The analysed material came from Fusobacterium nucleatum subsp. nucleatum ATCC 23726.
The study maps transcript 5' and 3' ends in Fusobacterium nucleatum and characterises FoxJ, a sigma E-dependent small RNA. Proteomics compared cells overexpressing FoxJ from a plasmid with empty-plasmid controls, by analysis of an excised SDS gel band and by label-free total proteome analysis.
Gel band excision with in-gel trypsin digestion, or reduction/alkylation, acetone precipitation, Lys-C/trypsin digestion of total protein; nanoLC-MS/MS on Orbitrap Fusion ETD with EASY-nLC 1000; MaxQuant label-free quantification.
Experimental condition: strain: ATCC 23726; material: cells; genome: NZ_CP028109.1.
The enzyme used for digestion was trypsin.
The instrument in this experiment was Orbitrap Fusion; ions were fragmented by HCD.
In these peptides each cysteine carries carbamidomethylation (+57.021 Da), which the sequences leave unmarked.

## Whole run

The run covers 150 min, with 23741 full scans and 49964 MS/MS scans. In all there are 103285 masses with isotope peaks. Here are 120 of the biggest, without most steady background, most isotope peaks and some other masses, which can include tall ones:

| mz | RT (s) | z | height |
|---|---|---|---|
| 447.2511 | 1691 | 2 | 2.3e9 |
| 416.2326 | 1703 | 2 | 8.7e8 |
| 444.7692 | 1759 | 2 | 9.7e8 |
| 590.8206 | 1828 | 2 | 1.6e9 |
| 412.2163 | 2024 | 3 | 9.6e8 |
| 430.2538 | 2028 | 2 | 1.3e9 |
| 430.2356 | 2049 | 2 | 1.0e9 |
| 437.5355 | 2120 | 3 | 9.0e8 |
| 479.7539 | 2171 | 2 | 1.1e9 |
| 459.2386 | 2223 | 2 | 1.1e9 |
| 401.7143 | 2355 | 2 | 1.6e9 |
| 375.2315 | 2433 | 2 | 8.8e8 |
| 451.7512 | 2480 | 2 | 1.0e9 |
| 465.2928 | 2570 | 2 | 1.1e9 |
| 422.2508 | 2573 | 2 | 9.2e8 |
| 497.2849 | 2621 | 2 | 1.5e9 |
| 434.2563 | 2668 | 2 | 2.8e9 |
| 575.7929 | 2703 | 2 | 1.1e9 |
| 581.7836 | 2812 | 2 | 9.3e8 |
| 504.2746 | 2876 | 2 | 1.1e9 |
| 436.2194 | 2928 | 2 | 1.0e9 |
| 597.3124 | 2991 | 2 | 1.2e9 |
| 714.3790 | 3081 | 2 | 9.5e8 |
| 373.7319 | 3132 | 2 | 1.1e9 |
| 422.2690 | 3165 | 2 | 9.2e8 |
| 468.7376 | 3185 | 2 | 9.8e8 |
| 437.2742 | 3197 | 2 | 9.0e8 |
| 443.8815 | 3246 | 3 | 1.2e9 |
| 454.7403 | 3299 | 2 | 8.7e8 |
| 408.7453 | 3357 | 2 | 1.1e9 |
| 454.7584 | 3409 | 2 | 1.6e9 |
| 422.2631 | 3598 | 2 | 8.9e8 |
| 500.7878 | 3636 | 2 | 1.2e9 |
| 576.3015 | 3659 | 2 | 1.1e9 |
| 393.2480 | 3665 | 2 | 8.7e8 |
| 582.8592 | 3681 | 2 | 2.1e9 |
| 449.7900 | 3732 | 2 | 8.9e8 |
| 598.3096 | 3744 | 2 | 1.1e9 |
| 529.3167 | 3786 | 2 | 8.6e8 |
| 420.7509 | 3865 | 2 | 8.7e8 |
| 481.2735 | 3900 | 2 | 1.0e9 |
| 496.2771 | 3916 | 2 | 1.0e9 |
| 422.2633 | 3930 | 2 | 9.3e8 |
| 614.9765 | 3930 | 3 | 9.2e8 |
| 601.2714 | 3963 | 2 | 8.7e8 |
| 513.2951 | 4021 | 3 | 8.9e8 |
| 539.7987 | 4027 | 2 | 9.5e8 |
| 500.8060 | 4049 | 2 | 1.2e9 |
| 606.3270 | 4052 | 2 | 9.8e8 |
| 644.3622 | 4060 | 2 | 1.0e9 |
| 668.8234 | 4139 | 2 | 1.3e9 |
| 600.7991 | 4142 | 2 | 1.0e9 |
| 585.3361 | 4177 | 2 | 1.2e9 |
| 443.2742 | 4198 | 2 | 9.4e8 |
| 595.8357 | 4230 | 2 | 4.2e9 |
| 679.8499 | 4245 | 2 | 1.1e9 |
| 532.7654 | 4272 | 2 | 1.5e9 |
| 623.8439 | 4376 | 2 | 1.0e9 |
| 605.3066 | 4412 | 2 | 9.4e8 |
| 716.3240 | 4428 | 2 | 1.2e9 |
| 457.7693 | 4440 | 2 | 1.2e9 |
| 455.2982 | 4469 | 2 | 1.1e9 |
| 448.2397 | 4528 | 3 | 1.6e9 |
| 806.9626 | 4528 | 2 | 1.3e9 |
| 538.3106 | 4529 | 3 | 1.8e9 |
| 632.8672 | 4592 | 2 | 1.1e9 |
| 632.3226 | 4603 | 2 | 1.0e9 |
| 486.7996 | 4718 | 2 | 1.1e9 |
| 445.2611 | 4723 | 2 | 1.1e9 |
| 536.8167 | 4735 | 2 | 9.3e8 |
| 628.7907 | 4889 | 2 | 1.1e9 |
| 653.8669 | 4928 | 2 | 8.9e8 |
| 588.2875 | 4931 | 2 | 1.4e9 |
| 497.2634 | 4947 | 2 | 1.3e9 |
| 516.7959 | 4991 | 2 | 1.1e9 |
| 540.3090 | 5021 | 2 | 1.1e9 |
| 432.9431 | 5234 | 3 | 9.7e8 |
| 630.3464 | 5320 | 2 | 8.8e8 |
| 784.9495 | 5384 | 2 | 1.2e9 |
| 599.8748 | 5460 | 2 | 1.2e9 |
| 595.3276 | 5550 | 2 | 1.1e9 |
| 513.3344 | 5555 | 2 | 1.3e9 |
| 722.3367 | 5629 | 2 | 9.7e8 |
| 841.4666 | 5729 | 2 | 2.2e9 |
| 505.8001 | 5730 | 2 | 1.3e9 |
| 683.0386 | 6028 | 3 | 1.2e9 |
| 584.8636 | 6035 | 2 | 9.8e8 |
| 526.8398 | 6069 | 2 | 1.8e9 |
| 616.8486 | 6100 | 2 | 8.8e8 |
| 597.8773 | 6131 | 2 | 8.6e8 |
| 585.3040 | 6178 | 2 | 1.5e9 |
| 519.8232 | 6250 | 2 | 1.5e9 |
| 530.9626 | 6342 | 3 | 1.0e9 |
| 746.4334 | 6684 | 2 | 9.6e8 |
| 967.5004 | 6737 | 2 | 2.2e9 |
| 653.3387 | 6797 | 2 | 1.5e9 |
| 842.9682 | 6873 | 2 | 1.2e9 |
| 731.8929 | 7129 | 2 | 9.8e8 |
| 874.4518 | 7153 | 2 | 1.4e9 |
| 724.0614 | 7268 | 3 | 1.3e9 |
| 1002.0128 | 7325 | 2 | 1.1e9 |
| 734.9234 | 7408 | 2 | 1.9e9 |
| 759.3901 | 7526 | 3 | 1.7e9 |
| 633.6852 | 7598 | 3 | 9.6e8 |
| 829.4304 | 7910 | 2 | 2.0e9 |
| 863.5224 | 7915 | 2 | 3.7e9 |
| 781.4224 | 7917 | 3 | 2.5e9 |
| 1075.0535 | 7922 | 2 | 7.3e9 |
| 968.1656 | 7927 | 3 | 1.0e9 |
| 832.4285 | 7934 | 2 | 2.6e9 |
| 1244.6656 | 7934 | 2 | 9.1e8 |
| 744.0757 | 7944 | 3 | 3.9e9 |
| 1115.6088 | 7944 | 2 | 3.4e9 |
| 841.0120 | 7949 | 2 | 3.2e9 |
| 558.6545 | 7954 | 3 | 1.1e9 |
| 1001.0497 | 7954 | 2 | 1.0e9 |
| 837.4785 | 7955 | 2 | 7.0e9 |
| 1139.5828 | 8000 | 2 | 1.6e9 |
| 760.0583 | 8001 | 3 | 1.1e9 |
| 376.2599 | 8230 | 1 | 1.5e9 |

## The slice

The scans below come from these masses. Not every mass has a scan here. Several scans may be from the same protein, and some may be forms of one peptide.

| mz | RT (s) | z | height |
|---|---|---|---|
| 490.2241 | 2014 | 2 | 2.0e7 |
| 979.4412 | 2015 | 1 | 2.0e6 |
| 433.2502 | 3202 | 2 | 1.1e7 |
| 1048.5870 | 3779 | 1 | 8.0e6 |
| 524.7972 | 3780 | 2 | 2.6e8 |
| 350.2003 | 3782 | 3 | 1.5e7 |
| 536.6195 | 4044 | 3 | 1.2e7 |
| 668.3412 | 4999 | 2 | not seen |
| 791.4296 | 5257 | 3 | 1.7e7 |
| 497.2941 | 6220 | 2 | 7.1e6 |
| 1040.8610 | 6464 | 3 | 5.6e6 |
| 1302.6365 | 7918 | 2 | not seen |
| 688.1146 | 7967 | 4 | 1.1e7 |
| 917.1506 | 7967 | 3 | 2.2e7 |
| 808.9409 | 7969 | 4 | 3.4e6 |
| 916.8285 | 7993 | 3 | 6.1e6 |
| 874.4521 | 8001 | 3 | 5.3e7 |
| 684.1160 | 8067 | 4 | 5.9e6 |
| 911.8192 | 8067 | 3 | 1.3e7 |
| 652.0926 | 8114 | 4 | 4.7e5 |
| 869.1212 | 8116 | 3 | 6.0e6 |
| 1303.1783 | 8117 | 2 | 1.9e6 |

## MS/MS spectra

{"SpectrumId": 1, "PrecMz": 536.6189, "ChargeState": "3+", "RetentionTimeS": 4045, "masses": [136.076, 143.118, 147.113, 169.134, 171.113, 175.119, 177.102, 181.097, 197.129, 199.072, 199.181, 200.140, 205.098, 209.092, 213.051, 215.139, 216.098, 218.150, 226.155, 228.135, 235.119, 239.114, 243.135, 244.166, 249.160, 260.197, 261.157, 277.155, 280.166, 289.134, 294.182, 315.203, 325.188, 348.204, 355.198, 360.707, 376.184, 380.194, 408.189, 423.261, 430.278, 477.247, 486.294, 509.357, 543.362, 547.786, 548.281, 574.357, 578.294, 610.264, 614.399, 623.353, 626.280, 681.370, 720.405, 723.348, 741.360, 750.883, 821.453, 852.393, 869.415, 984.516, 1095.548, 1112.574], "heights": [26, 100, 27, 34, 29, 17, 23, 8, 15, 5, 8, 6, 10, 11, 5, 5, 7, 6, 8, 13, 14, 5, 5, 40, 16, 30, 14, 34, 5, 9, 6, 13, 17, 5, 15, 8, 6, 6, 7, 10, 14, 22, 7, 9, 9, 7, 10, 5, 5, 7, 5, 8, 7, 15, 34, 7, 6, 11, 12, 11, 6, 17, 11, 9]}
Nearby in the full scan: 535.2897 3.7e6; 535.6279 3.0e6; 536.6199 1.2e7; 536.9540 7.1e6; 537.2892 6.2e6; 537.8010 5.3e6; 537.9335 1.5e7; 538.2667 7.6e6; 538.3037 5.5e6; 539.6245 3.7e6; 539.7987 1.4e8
Best match: GIEPVQYTPHIEPK (99%)
Source protein: Penicillin-binding protein 2 (mrdA, D5RD59)
Marked peaks:
m/z 136.076: Y immonium
m/z 143.118: a2
m/z 147.113: y1
m/z 169.134: internal-PV-28
m/z 171.113: b2
m/z 197.129: internal-PV
m/z 200.140: internal-VQ-28
m/z 215.139: internal-IE-28
m/z 226.155: y2-18
m/z 228.135: internal-VQ
m/z 235.119: internal-PH
m/z 243.135: internal-IE
m/z 244.166: y2
m/z 325.188: internal-PVQ
m/z 348.204: internal-PHI
m/z 355.198: y3-18
m/z 360.707: y6(2+)
m/z 380.194: internal-HIE
m/z 477.247: internal-PHIE
m/z 486.294: y4
m/z 547.786: y9-18(2+)
m/z 548.281: y9-17(2+)
m/z 623.353: y5
m/z 720.405: y6
m/z 821.453: y7
m/z 984.516: y8
m/z 1095.548: y9-17
m/z 1112.574: y9

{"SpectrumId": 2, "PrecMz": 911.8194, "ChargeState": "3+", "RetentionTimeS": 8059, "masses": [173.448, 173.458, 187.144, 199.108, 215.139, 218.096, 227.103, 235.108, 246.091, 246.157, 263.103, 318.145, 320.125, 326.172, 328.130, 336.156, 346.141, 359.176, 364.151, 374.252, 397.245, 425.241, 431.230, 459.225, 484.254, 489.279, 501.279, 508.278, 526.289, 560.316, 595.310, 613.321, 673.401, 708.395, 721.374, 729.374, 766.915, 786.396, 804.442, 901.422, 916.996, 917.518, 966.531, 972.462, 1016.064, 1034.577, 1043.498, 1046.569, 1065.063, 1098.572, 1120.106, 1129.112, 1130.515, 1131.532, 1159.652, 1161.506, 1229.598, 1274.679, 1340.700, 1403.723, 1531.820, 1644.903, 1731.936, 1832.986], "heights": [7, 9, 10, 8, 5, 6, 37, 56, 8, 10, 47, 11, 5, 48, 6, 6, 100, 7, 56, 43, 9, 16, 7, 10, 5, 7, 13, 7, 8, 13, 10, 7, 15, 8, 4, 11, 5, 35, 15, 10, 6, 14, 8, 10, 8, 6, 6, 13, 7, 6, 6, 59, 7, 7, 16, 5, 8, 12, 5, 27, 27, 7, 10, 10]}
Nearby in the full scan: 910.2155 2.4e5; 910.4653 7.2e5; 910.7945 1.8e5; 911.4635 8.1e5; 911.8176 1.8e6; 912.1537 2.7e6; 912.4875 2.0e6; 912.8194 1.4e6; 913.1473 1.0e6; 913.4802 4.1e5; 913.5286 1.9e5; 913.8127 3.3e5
Best match: DFTIPEVVTSIKEDIELMLADARK (99%)
Source protein: Ferritin-like protein (HMPREF0397_0956, D5RCM1)
Marked peaks:
m/z 187.144: internal-TI-28
m/z 199.108: internal-PE-28
m/z 215.139: internal-TI
m/z 227.103: internal-PE
m/z 235.108: a2
m/z 263.103: b2
m/z 326.172: internal-PEV
m/z 336.156: a3
m/z 346.141: b3-18
m/z 364.151: b3
m/z 374.252: y3
m/z 425.241: internal-PEVV
m/z 459.225: b4-18
m/z 489.279: y4
m/z 526.289: internal-PEVVT
m/z 560.316: y5
m/z 613.321: internal-PEVVTS
m/z 673.401: y6
m/z 804.442: y7
m/z 916.996: y16(2+)
m/z 917.518: y8
m/z 966.531: y17(2+)
m/z 1016.064: y18(2+)
m/z 1046.569: y9
m/z 1120.106: y20-18(2+)
m/z 1129.112: y20(2+)
m/z 1159.652: y10
m/z 1274.679: y11
m/z 1403.723: y12
m/z 1531.820: y13
m/z 1644.903: y14
m/z 1731.936: y15
m/z 1832.986: y16

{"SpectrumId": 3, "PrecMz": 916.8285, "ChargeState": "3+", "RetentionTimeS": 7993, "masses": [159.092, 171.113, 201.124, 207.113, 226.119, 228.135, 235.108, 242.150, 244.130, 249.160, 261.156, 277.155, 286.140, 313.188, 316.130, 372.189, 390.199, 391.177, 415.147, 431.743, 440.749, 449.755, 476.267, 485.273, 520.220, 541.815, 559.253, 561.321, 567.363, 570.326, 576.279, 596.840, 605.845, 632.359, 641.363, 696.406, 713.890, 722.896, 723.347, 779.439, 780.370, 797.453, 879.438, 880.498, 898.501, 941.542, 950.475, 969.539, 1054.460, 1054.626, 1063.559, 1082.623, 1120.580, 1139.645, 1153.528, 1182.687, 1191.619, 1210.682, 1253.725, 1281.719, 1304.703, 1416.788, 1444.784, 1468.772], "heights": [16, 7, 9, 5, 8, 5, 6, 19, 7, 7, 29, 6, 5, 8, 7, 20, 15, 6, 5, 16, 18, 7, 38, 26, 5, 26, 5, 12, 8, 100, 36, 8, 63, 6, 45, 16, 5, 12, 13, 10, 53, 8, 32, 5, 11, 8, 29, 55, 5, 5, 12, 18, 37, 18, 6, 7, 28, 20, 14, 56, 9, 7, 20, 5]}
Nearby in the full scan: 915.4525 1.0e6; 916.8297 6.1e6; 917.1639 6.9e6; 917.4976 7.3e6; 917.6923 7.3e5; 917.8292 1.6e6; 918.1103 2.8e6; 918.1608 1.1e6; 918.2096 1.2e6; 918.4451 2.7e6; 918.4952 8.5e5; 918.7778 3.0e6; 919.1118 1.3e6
Best match: RPTVLETTALGAAYLAGLAVGFWENK (99%)
Source protein: Glycerol kinase (glpK, Q8RHZ9)
Marked peaks:
m/z 159.092: W immonium
m/z 171.113: internal-LG
m/z 201.124: internal-TV
m/z 207.113: internal-AY-28
m/z 228.135: internal-AVG
m/z 235.108: internal-AY
m/z 242.150: internal-ALG
m/z 244.130: y2-17
m/z 249.160: internal-YL-28
m/z 261.156: y2
m/z 277.155: internal-YL
m/z 313.188: internal-ALGA
m/z 316.130: internal-WE
m/z 372.189: y3-18
m/z 390.199: y3
m/z 391.177: internal-GFW
m/z 440.749: b8-18(2+)
m/z 449.755: b8(2+)
m/z 476.267: b9-18(2+)
m/z 485.273: b9(2+)
m/z 520.220: internal-GFWE
m/z 541.815: b10(2+)
m/z 559.253: y4-17
m/z 561.321: b11-18(2+)
m/z 567.363: b5
m/z 570.326: b11(2+)
m/z 576.279: y4
m/z 596.840: b12-18(2+)
m/z 605.845: b12(2+)
m/z 632.359: b13-18(2+)
m/z 641.363: b13(2+)
m/z 696.406: b6
m/z 713.890: b14-18(2+)
m/z 722.896: b14(2+)
m/z 723.347: y5
m/z 779.439: b15(2+)
m/z 780.370: y6
m/z 797.453: b7
m/z 879.438: y7
m/z 880.498: b8-18
m/z 898.501: b8
m/z 941.542: a9
m/z 950.475: y8
m/z 969.539: b9
m/z 1054.626: a10
m/z 1063.559: y9
m/z 1082.623: b10
m/z 1120.580: y10
m/z 1139.645: b11
m/z 1182.687: a12
m/z 1191.619: y11
m/z 1210.682: b12
m/z 1253.725: a13
m/z 1281.719: b13
m/z 1304.703: y12
m/z 1416.788: a14
m/z 1444.784: b14

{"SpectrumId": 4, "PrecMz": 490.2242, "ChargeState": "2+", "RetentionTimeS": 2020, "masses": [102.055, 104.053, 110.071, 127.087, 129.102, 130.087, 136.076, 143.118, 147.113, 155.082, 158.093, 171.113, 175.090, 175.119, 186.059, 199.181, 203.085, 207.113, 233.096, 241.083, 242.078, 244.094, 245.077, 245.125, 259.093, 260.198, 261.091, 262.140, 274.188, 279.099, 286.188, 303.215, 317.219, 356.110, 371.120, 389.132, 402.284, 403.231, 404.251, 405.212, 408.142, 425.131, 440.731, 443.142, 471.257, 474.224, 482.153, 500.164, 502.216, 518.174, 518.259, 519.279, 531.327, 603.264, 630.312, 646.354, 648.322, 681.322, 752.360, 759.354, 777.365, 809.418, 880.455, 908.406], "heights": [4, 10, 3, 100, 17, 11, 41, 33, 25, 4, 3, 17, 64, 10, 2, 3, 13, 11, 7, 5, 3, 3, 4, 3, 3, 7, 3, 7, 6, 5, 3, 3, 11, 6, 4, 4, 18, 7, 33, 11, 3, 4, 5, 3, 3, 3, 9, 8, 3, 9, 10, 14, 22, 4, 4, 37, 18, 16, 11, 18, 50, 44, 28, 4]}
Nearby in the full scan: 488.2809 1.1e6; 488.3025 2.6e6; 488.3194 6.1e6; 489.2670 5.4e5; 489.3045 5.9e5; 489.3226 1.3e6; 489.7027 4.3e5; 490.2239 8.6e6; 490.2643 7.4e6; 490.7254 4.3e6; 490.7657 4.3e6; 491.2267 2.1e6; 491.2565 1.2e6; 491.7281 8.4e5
Best match: AMEEDSGIK (99%)
Source protein: Glycerol kinase (glpK, Q8RHZ9)
Marked peaks:
m/z 102.055: E immonium
m/z 104.053: M immonium
m/z 129.102: y1-18
m/z 130.087: y1-17
m/z 147.113: y1
m/z 175.090: a2
m/z 203.085: b2
m/z 260.198: y2
m/z 317.219: y3
m/z 389.132: internal-EDSG
m/z 404.251: y4
m/z 519.279: y5
m/z 630.312: y6-18
m/z 648.322: y6
m/z 759.354: y7-18
m/z 777.365: y7
m/z 908.406: y8
Likely also present: VAYDEVRK, charge 2, m/z 490.26; its peaks: b2 171.113, y2 303.215, y3 402.284, y4 531.327, y5 646.354, y6 809.418, y7 880.455

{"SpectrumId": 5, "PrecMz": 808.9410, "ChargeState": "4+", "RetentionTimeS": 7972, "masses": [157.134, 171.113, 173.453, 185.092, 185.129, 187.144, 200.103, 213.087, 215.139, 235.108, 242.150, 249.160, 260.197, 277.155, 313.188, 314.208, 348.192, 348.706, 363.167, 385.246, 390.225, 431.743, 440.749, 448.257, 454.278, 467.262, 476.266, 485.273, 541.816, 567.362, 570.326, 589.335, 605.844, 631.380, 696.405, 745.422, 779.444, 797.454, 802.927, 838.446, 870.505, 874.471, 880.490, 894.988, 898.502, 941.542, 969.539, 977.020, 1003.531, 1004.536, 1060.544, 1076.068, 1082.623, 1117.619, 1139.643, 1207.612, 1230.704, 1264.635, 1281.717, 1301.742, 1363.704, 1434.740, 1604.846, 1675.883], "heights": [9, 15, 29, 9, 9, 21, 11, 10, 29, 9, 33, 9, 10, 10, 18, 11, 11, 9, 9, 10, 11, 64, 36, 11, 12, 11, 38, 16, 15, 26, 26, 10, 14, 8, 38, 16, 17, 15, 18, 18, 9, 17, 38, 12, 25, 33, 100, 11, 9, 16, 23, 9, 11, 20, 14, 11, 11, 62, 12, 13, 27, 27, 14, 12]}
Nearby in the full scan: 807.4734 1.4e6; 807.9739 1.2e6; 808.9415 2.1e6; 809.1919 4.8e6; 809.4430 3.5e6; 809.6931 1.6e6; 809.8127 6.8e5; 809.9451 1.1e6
Compared with scan 3, the neutral mass is about 484.27 Da heavier. Shared peaks include scan 3's b9(2+), b10, b10(2+), b11, b11(2+), b12(2+), b13 and b15(2+). Shifted by that mass: that scan's y2 to 745.422 (y6 here), y3 to 874.471 (y7 here), y4 to 1060.544 (y8 here), y5 to 1207.612 (y9 here), y6 to 1264.635 (y10 here).
Best match: RPTVLETTALGAAYLAGLAVGFWENKNEIK (99%)
Source protein: Glycerol kinase (glpK, Q8RHZ9)
Marked peaks:
m/z 157.134: internal-AL-28
m/z 171.113: internal-LG
m/z 185.129: internal-AL
m/z 200.103: internal-GAA
m/z 235.108: internal-AY
m/z 242.150: internal-ALG
m/z 249.160: internal-YL-28
m/z 260.197: y2
m/z 277.155: internal-YL
m/z 313.188: internal-ALGA
m/z 314.208: internal-TVL
m/z 348.192: internal-AYL
m/z 348.706: b6(2+)
m/z 363.167: internal-GAAY
m/z 390.225: b7-18(2+)
m/z 440.749: b8-18(2+)
m/z 454.278: b4
m/z 476.266: b9-18(2+)
m/z 485.273: b9(2+)
m/z 541.816: b10(2+)
m/z 567.362: b5
m/z 570.326: b11(2+)
m/z 605.844: b12(2+)
m/z 631.380: y5
m/z 696.405: b6
m/z 745.422: y6
m/z 779.444: b15(2+)
m/z 797.454: b7
m/z 802.927: y14(2+)
m/z 838.446: y15(2+)
m/z 870.505: a8
m/z 874.471: y7
m/z 880.490: b8-18
m/z 894.988: y16(2+)
m/z 898.502: b8
m/z 941.542: a9
m/z 969.539: b9
m/z 1003.531: y18-17(2+)
m/z 1060.544: y8
m/z 1076.068: y20(2+)
m/z 1082.623: b10
m/z 1139.643: b11
m/z 1207.612: y9
m/z 1264.635: y10
m/z 1281.717: b13
m/z 1363.704: y11
m/z 1434.740: y12
m/z 1604.846: y14
m/z 1675.883: y15

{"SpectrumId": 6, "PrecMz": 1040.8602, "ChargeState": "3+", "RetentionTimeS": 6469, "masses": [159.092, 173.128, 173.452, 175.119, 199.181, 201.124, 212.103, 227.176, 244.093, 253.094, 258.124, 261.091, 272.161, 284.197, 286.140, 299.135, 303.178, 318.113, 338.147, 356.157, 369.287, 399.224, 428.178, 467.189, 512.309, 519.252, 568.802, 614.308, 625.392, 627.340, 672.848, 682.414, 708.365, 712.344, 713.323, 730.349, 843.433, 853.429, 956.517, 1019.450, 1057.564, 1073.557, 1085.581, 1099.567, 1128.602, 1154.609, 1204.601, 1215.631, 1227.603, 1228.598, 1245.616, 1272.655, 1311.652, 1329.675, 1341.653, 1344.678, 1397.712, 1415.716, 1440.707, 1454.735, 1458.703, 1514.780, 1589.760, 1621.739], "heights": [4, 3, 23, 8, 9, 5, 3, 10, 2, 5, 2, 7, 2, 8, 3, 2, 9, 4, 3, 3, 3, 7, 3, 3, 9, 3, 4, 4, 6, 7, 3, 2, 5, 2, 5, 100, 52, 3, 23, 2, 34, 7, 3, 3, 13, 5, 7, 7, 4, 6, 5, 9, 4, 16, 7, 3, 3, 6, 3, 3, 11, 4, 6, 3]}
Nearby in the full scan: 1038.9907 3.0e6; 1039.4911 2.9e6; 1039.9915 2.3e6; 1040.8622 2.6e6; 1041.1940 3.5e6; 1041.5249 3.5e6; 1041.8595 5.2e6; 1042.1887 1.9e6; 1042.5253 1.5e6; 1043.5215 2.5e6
Best match: unidentified

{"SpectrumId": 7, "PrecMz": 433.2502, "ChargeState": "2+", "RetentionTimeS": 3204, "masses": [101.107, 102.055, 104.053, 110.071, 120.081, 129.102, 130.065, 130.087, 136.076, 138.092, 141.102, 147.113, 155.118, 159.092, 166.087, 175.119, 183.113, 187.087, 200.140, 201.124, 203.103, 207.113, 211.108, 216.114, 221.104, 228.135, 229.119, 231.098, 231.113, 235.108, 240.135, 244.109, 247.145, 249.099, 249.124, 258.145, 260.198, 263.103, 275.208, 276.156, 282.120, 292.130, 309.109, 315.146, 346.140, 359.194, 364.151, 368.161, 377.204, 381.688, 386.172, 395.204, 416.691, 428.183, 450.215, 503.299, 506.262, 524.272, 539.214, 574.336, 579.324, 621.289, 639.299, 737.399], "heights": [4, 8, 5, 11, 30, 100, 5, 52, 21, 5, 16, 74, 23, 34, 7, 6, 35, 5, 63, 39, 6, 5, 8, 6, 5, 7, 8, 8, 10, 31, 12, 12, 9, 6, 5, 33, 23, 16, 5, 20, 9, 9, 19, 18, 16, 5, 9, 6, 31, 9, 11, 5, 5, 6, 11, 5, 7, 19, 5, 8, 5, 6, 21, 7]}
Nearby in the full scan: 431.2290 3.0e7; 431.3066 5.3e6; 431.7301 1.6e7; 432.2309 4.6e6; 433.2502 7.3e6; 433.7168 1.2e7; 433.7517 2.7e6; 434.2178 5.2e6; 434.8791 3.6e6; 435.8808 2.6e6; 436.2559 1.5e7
Best match: KYAGWLK (99%)
Source protein: Glycerol kinase (glpK, Q8RHZ9)
Marked peaks:
m/z 101.107: a1
m/z 129.102: y1-18
m/z 130.087: y1-17
m/z 136.076: Y immonium
m/z 147.113: y1
m/z 159.092: W immonium
m/z 260.198: y2
m/z 292.130: internal-YAG
m/z 315.146: internal-AGW
m/z 503.299: y4
m/z 574.336: y5
m/z 737.399: y6

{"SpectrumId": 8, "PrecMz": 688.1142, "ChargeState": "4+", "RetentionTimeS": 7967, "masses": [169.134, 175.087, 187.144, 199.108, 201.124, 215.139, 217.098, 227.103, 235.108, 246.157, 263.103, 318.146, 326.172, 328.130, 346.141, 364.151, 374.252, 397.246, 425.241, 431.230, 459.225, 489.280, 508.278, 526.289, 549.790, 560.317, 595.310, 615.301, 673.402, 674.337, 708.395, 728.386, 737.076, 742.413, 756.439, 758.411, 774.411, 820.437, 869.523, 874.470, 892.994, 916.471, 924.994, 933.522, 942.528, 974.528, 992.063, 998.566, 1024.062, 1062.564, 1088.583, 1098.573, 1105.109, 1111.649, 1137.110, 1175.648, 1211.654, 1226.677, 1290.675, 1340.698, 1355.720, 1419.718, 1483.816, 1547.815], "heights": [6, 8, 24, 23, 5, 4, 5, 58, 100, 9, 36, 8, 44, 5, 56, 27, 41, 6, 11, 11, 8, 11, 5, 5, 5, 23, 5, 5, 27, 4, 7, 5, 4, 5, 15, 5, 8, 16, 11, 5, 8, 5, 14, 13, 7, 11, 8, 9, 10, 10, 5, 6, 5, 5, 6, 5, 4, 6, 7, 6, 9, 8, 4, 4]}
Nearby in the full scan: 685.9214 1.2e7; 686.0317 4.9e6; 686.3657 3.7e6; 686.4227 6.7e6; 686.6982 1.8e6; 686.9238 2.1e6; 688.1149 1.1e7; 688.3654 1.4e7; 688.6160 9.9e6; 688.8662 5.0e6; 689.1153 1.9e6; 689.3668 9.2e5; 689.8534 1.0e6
Compared with scan 2, the neutral mass is about 15.99 Da heavier. Recurring here: that scan's b2, b3, y3, y4, y5 and y6. Moved by the same mass: that scan's y7 to 820.437, y8 to 933.522, y9 to 1062.564, y10 to 1175.648, y11 to 1290.675.
Best match: DFTIPEVVTSIKEDIELM[+15.9949]LADARK (99%)
Source protein: Ferritin-like protein (HMPREF0397_0956, D5RCM1)
Marked peaks:
m/z 187.144: internal-TI-28
m/z 199.108: internal-PE-28
m/z 201.124: internal-VT
m/z 215.139: internal-TI
m/z 227.103: internal-PE
m/z 235.108: a2
m/z 263.103: b2
m/z 326.172: internal-PEV
m/z 346.141: b3-18
m/z 364.151: b3
m/z 374.252: y3
m/z 425.241: internal-PEVV
m/z 459.225: b4-18
m/z 489.280: y4
m/z 526.289: internal-PEVVT
m/z 560.317: y5
m/z 673.402: y6
m/z 742.413: y13-64(2+)
m/z 756.439: y7-64
m/z 758.411: y20(3+)
m/z 774.411: y13(2+)
m/z 820.437: y7
m/z 869.523: y8-64
m/z 874.470: y15(2+)
m/z 892.994: y16-64(2+)
m/z 916.471: y16-17(2+)
m/z 924.994: y16(2+)
m/z 933.522: y8
m/z 942.528: y17-64(2+)
m/z 974.528: y17(2+)
m/z 992.063: y18-64(2+)
m/z 998.566: y9-64
m/z 1024.062: y18(2+)
m/z 1062.564: y9
m/z 1088.583: y19(2+)
m/z 1105.109: y20-64(2+)
m/z 1111.649: y10-64
m/z 1137.110: y20(2+)
m/z 1175.648: y10
m/z 1226.677: y11-64
m/z 1290.675: y11
m/z 1355.720: y12-64
m/z 1419.718: y12
m/z 1483.816: y13-64
m/z 1547.815: y13

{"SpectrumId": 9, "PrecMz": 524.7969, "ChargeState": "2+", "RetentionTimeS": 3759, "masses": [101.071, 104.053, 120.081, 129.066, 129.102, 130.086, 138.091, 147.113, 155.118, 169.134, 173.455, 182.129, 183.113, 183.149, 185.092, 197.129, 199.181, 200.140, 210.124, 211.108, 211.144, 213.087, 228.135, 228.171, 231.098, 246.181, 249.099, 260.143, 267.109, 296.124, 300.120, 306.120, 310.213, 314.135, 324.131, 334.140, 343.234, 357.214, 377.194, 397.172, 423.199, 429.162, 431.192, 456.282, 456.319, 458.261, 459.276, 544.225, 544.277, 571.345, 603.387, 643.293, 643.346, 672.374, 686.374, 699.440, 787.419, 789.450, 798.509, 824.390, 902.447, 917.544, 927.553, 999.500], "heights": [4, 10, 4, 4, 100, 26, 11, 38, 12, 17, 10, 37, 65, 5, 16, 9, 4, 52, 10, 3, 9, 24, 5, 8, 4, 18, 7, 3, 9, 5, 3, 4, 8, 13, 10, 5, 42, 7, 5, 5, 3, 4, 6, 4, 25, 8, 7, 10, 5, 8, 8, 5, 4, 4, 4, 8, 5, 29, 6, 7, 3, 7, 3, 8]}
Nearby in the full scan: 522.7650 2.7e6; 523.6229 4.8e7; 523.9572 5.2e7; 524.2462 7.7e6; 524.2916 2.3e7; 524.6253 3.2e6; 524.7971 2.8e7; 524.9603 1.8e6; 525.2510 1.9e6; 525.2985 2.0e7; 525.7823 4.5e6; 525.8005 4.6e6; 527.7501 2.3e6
Best match: MKGEFPLVK (99%)
Source protein: Ferritin-like protein (HMPREF0397_0956, D5RCM1)
Marked peaks:
m/z 104.053: M immonium
m/z 120.081: F immonium
m/z 129.102: y1-18
m/z 130.086: y1-17
m/z 147.113: y1
m/z 228.171: y2-18
m/z 246.181: y2
m/z 260.143: b2
m/z 310.213: internal-PLV
m/z 334.140: internal-GEF
m/z 431.192: internal-GEFP
m/z 456.319: y4
m/z 459.276: y8(2+)
m/z 603.387: y5
m/z 789.450: y7
m/z 917.544: y8

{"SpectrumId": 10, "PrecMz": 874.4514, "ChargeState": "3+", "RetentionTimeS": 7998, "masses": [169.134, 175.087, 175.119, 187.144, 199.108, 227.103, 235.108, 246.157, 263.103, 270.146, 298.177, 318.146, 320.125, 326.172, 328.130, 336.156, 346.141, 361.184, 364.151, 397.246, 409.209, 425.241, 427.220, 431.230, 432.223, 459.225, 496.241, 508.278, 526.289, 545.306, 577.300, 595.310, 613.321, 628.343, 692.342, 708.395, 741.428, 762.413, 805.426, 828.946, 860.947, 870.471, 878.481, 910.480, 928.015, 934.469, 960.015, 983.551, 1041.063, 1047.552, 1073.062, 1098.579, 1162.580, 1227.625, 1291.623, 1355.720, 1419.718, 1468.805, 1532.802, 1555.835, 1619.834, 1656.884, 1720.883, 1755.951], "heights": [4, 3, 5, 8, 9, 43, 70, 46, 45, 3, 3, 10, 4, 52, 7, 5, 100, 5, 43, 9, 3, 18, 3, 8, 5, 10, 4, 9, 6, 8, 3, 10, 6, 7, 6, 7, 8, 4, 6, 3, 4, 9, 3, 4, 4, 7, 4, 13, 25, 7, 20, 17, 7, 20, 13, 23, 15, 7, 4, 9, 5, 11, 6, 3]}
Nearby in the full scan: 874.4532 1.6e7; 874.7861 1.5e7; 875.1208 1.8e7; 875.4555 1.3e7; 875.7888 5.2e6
Compared with scan 8, this peptide measures about 128.10 Da lighter. The peaks in common include that scan's b2 and b3. Moved by the same mass: scan 8's y3 to 246.157 (y2 here), y4 to 361.184 (y3 here), y5 to 432.223 (y4 here), y6 to 545.306 (y5 here), y7 to 692.342 (y6 here).
Best match: DFTIPEVVTSIKEDIELM[+15.9949]LADAR (99%)
Source protein: Ferritin-like protein (HMPREF0397_0956, D5RCM1)
Marked peaks:
m/z 175.119: y1
m/z 199.108: internal-PE-28
m/z 227.103: internal-PE
m/z 235.108: a2
m/z 246.157: y2
m/z 263.103: b2
m/z 326.172: internal-PEV
m/z 336.156: a3
m/z 346.141: b3-18
m/z 361.184: y3
m/z 364.151: b3
m/z 425.241: internal-PEVV
m/z 432.223: y4
m/z 459.225: b4-18
m/z 526.289: internal-PEVVT
m/z 545.306: y5
m/z 613.321: internal-PEVVTS
m/z 628.343: y6-64
m/z 692.342: y6
m/z 741.428: y7-64
m/z 805.426: y7
m/z 828.946: y15-64(2+)
m/z 860.947: y15(2+)
m/z 870.471: y8-64
m/z 878.481: y16-64(2+)
m/z 910.480: y16(2+)
m/z 928.015: y17-64(2+)
m/z 934.469: y8
m/z 960.015: y17(2+)
m/z 983.551: y9-64
m/z 1041.063: y19-64(2+)
m/z 1047.552: y9
m/z 1073.062: y19(2+)
m/z 1098.579: y10-64
m/z 1162.580: y10
m/z 1227.625: y11-64
m/z 1291.623: y11
m/z 1355.720: y12-64
m/z 1419.718: y12
m/z 1468.805: y13-64
m/z 1532.802: y13
m/z 1555.835: y14-64
m/z 1619.834: y14
m/z 1656.884: y15-64
m/z 1720.883: y15
m/z 1755.951: y16-64

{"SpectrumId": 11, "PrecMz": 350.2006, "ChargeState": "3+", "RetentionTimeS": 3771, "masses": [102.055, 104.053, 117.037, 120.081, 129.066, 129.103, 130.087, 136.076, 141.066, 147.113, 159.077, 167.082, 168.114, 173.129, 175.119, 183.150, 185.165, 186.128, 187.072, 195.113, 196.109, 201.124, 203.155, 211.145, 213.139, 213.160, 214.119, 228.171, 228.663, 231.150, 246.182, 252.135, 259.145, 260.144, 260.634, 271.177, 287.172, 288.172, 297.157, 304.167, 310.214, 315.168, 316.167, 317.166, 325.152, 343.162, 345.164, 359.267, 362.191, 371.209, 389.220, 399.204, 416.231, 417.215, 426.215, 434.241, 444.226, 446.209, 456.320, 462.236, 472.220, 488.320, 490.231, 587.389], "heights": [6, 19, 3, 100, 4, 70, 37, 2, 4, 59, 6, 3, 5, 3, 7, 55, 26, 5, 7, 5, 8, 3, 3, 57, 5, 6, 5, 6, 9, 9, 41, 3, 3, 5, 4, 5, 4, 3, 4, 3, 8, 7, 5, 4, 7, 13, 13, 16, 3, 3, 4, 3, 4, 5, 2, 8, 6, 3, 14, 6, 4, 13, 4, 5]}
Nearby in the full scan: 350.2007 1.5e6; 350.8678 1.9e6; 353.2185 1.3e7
The same neutral mass as scan 9, in a different charge state and at about the same time. Shared peaks include that scan's b2, y1, y2 and y4.
Best match: MKGEFPLVK (99%)
Source protein: Ferritin-like protein (HMPREF0397_0956, D5RCM1)
Marked peaks:
m/z 102.055: E immonium
m/z 104.053: M immonium
m/z 120.081: F immonium
m/z 129.103: y1-18
m/z 130.087: y1-17
m/z 147.113: y1
m/z 228.171: y2-18
m/z 228.663: y4(2+)
m/z 246.182: y2
m/z 260.144: b2
m/z 297.157: internal-KGE-18
m/z 310.214: internal-PLV
m/z 315.168: internal-KGE
m/z 317.166: b3
m/z 359.267: y3
m/z 446.209: b4
m/z 456.320: y4
m/z 462.236: internal-KGEF

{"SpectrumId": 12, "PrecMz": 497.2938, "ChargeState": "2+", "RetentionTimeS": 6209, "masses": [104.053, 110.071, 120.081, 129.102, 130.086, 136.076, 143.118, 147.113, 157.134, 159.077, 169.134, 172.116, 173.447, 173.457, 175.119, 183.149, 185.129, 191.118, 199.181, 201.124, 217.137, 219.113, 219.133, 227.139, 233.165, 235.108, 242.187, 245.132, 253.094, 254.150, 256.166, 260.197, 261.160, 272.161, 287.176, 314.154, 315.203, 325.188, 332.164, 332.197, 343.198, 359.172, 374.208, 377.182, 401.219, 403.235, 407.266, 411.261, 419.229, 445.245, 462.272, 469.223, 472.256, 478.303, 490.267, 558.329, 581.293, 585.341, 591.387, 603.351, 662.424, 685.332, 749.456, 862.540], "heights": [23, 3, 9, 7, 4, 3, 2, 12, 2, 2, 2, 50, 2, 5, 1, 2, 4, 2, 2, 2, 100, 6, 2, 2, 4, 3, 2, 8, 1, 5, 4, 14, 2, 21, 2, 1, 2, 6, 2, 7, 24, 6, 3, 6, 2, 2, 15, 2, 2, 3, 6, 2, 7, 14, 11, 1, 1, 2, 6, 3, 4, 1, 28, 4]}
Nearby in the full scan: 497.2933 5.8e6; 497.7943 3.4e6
Best match: MISAIAFLK (70%) / MLSAIAFLK (30%)
The I/L forms fit the peaks equally well.
Source protein: Penicillin-binding protein 2 (mrdA, D5RD59)
Marked peaks (best match):
m/z 104.053: M immonium
m/z 120.081: F immonium
m/z 129.102: y1-18
m/z 130.086: y1-17
m/z 147.113: y1
m/z 157.134: internal-AI-28
m/z 159.077: internal-SA
m/z 185.129: internal-AI
m/z 191.118: internal-AF-28
m/z 201.124: internal-IS
m/z 217.137: a2
m/z 219.113: internal-AF
m/z 233.165: internal-FL-28
m/z 242.187: y2-18
m/z 245.132: b2
m/z 254.150: internal-ISA-18
m/z 256.166: internal-AIA
m/z 260.197: y2
m/z 261.160: internal-FL
m/z 272.161: internal-ISA
m/z 314.154: b3-18
m/z 332.164: b3
m/z 332.197: internal-IAF
m/z 343.198: internal-SAIA
m/z 403.235: internal-AIAF
m/z 407.266: y3
m/z 478.303: y4
m/z 591.387: y5
m/z 662.424: y6
m/z 749.456: y7
m/z 862.540: y8

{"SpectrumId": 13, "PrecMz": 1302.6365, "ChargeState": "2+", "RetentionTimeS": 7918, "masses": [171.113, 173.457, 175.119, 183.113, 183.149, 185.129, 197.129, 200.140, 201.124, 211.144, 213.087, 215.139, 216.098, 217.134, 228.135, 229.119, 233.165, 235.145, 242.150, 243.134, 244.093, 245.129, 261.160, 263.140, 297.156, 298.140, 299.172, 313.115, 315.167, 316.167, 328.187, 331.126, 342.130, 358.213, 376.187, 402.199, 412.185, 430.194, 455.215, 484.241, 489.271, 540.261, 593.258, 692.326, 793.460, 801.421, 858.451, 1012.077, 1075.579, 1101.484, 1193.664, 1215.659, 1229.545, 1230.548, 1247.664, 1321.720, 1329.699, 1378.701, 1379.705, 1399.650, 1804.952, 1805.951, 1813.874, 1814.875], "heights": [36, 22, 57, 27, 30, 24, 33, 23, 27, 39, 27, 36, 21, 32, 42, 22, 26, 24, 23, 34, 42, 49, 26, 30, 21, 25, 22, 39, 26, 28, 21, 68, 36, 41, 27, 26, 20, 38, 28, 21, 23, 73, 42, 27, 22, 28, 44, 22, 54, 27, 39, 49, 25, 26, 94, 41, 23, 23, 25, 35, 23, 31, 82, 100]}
Best match: DSAGVYVVPAFVGLGAPYWDMYAR (90%)
Source protein: Glycerol kinase (glpK, Q8RHZ9)
Marked peaks:
m/z 175.119: y1
m/z 216.098: internal-SAG
m/z 228.135: internal-AGV
m/z 242.150: internal-LGA
m/z 299.172: internal-GLGA
m/z 313.115: b4-18
m/z 315.167: internal-SAGV
m/z 316.167: internal-PAF
m/z 331.126: b4
m/z 402.199: a5
m/z 412.185: b5-18
m/z 430.194: b5
m/z 540.261: y4
m/z 593.258: b6
m/z 692.326: b7
m/z 1101.484: y8
m/z 1229.545: y10
m/z 1230.548: y10 M+1
m/z 1399.650: y12
m/z 1813.874: y16
m/z 1814.875: y16 M+1

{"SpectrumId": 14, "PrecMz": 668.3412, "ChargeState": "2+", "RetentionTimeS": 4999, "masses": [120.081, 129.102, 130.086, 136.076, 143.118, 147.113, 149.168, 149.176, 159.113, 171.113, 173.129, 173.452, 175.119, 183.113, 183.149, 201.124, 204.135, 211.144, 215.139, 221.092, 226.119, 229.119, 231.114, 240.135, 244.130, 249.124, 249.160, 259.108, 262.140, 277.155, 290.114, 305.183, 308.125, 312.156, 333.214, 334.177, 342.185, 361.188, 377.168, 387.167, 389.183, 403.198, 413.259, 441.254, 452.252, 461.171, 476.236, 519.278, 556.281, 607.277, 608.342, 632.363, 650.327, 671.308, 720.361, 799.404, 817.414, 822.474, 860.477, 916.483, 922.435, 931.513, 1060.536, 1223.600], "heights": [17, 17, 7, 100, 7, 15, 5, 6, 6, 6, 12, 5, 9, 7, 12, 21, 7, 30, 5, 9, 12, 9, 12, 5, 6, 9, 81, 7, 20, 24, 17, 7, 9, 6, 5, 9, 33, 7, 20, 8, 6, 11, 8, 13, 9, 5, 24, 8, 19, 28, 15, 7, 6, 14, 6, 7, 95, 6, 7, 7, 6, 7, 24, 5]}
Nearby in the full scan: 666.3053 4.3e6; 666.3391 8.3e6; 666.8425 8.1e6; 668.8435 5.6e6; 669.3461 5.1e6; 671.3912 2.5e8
Best match: EFQADILGESVK (99%)
Source protein: Glycerol kinase (glpK, Q8RHZ9)
Marked peaks:
m/z 120.081: F immonium
m/z 129.102: y1-18
m/z 130.086: y1-17
m/z 147.113: y1
m/z 249.124: a2
m/z 259.108: b2-18
m/z 333.214: y3
m/z 387.167: b3-18
m/z 519.278: y5
m/z 632.363: y6
m/z 799.404: b7-18
m/z 817.414: b7
m/z 860.477: y8
m/z 931.513: y9

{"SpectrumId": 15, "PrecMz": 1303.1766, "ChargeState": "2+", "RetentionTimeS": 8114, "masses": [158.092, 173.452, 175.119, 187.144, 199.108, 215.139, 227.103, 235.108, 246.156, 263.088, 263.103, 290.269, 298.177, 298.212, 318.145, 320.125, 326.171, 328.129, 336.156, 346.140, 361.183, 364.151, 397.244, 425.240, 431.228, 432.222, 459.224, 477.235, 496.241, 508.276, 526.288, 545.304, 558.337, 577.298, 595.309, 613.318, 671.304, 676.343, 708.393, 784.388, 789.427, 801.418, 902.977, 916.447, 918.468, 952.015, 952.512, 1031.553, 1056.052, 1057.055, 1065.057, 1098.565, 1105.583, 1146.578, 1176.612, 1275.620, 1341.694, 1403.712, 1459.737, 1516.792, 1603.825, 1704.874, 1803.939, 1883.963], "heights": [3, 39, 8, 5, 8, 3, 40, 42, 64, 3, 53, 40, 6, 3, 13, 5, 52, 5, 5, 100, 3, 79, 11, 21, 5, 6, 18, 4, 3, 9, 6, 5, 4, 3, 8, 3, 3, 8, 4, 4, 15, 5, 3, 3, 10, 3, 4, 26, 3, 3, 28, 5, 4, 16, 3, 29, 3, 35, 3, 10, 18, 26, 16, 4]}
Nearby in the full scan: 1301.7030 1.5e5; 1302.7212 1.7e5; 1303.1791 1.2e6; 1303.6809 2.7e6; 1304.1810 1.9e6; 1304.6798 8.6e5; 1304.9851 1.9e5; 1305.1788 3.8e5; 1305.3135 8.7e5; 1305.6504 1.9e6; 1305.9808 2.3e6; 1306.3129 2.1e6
Relative to scan 10, the neutral mass is about 15.99 Da lighter. The peaks in common include that scan's b2, b3, y1, y2, y3, y4 and y5. Moved by the same mass: scan 10's y6 to 676.343, y7 to 789.427, y8 to 918.468, y9 to 1031.553, y10 to 1146.578.
Best match: DFTIPEVVTSIKEDIELMLADAR (99%)
Source protein: Ferritin-like protein (HMPREF0397_0956, D5RCM1)
Marked peaks:
m/z 158.092: y1-17
m/z 175.119: y1
m/z 187.144: internal-TI-28
m/z 199.108: internal-PE-28
m/z 215.139: internal-TI
m/z 227.103: internal-PE
m/z 235.108: a2
m/z 246.156: y2
m/z 263.103: b2
m/z 326.171: internal-PEV
m/z 336.156: a3
m/z 346.140: b3-18
m/z 361.183: y3
m/z 364.151: b3
m/z 425.240: internal-PEVV
m/z 432.222: y4
m/z 459.224: b4-18
m/z 477.235: b4
m/z 526.288: internal-PEVVT
m/z 545.304: y5
m/z 613.318: internal-PEVVTS
m/z 676.343: y6
m/z 784.388: b7-18
m/z 789.427: y7
m/z 918.468: y8
m/z 952.015: y17(2+)
m/z 952.512: y17(2+) M+1
m/z 1031.553: y9
m/z 1056.052: y19-18(2+)
m/z 1065.057: y19(2+)
m/z 1146.578: y10
m/z 1275.620: y11
m/z 1403.712: y12
m/z 1516.792: y13
m/z 1603.825: y14
m/z 1704.874: y15
m/z 1803.939: y16

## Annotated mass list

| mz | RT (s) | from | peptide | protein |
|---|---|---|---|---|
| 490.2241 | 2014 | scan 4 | AMEEDSGIK | glpK |
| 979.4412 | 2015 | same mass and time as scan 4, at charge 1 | AMEEDSGIK | glpK |
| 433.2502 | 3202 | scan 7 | KYAGWLK | glpK |
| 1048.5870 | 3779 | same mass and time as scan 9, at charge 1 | MKGEFPLVK | Ferritin-like protein (D5RCM1) |
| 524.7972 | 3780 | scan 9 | MKGEFPLVK | Ferritin-like protein (D5RCM1) |
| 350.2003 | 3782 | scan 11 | MKGEFPLVK | Ferritin-like protein (D5RCM1) |
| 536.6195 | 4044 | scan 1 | GIEPVQYTPHIEPK | mrdA |
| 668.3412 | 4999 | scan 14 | EFQADILGESVK | glpK |
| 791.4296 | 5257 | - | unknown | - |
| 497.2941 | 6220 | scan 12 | MISAIAFLK (I or L uncertain) | mrdA |
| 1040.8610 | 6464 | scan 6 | unknown | - |
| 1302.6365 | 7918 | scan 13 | DSAGVYVVPAFVGLGAPYWDMYAR | glpK |
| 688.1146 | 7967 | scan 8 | DFTIPEVVTSIKEDIELM[+15.9949]LADARK | Ferritin-like protein (D5RCM1) |
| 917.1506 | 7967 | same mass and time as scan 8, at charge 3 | DFTIPEVVTSIKEDIELM[+15.9949]LADARK | Ferritin-like protein (D5RCM1) |
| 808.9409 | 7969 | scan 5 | RPTVLETTALGAAYLAGLAVGFWENKNEIK | glpK |
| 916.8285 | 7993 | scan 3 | RPTVLETTALGAAYLAGLAVGFWENK | glpK |
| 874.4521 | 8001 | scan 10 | DFTIPEVVTSIKEDIELM[+15.9949]LADAR | Ferritin-like protein (D5RCM1) |
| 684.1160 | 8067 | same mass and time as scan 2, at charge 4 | DFTIPEVVTSIKEDIELMLADARK | Ferritin-like protein (D5RCM1) |
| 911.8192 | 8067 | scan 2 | DFTIPEVVTSIKEDIELMLADARK | Ferritin-like protein (D5RCM1) |
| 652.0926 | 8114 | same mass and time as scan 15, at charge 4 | DFTIPEVVTSIKEDIELMLADAR | Ferritin-like protein (D5RCM1) |
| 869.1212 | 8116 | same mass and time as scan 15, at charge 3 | DFTIPEVVTSIKEDIELMLADAR | Ferritin-like protein (D5RCM1) |
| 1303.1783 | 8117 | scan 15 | DFTIPEVVTSIKEDIELMLADAR | Ferritin-like protein (D5RCM1) |

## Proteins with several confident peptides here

- Scans 1 and 12: 2 peptides of Penicillin-binding protein 2 (mrdA, D5RD59). These scans cover residues 332-340 and 601-614 of its 657 residues.
- Scans 2, 8, 9, 10, 11 and 15: 3 peptides of Ferritin-like protein (HMPREF0397_0956, D5RCM1). These scans cover residues 60-68 and 85-108 of its 144 residues.
- Scans 3, 4, 5, 7, 13 and 14: 6 peptides of Glycerol kinase (glpK, Q8RHZ9). These scans cover residues 337-360, 393-401, 419-460 and 481-487 of its 497 residues.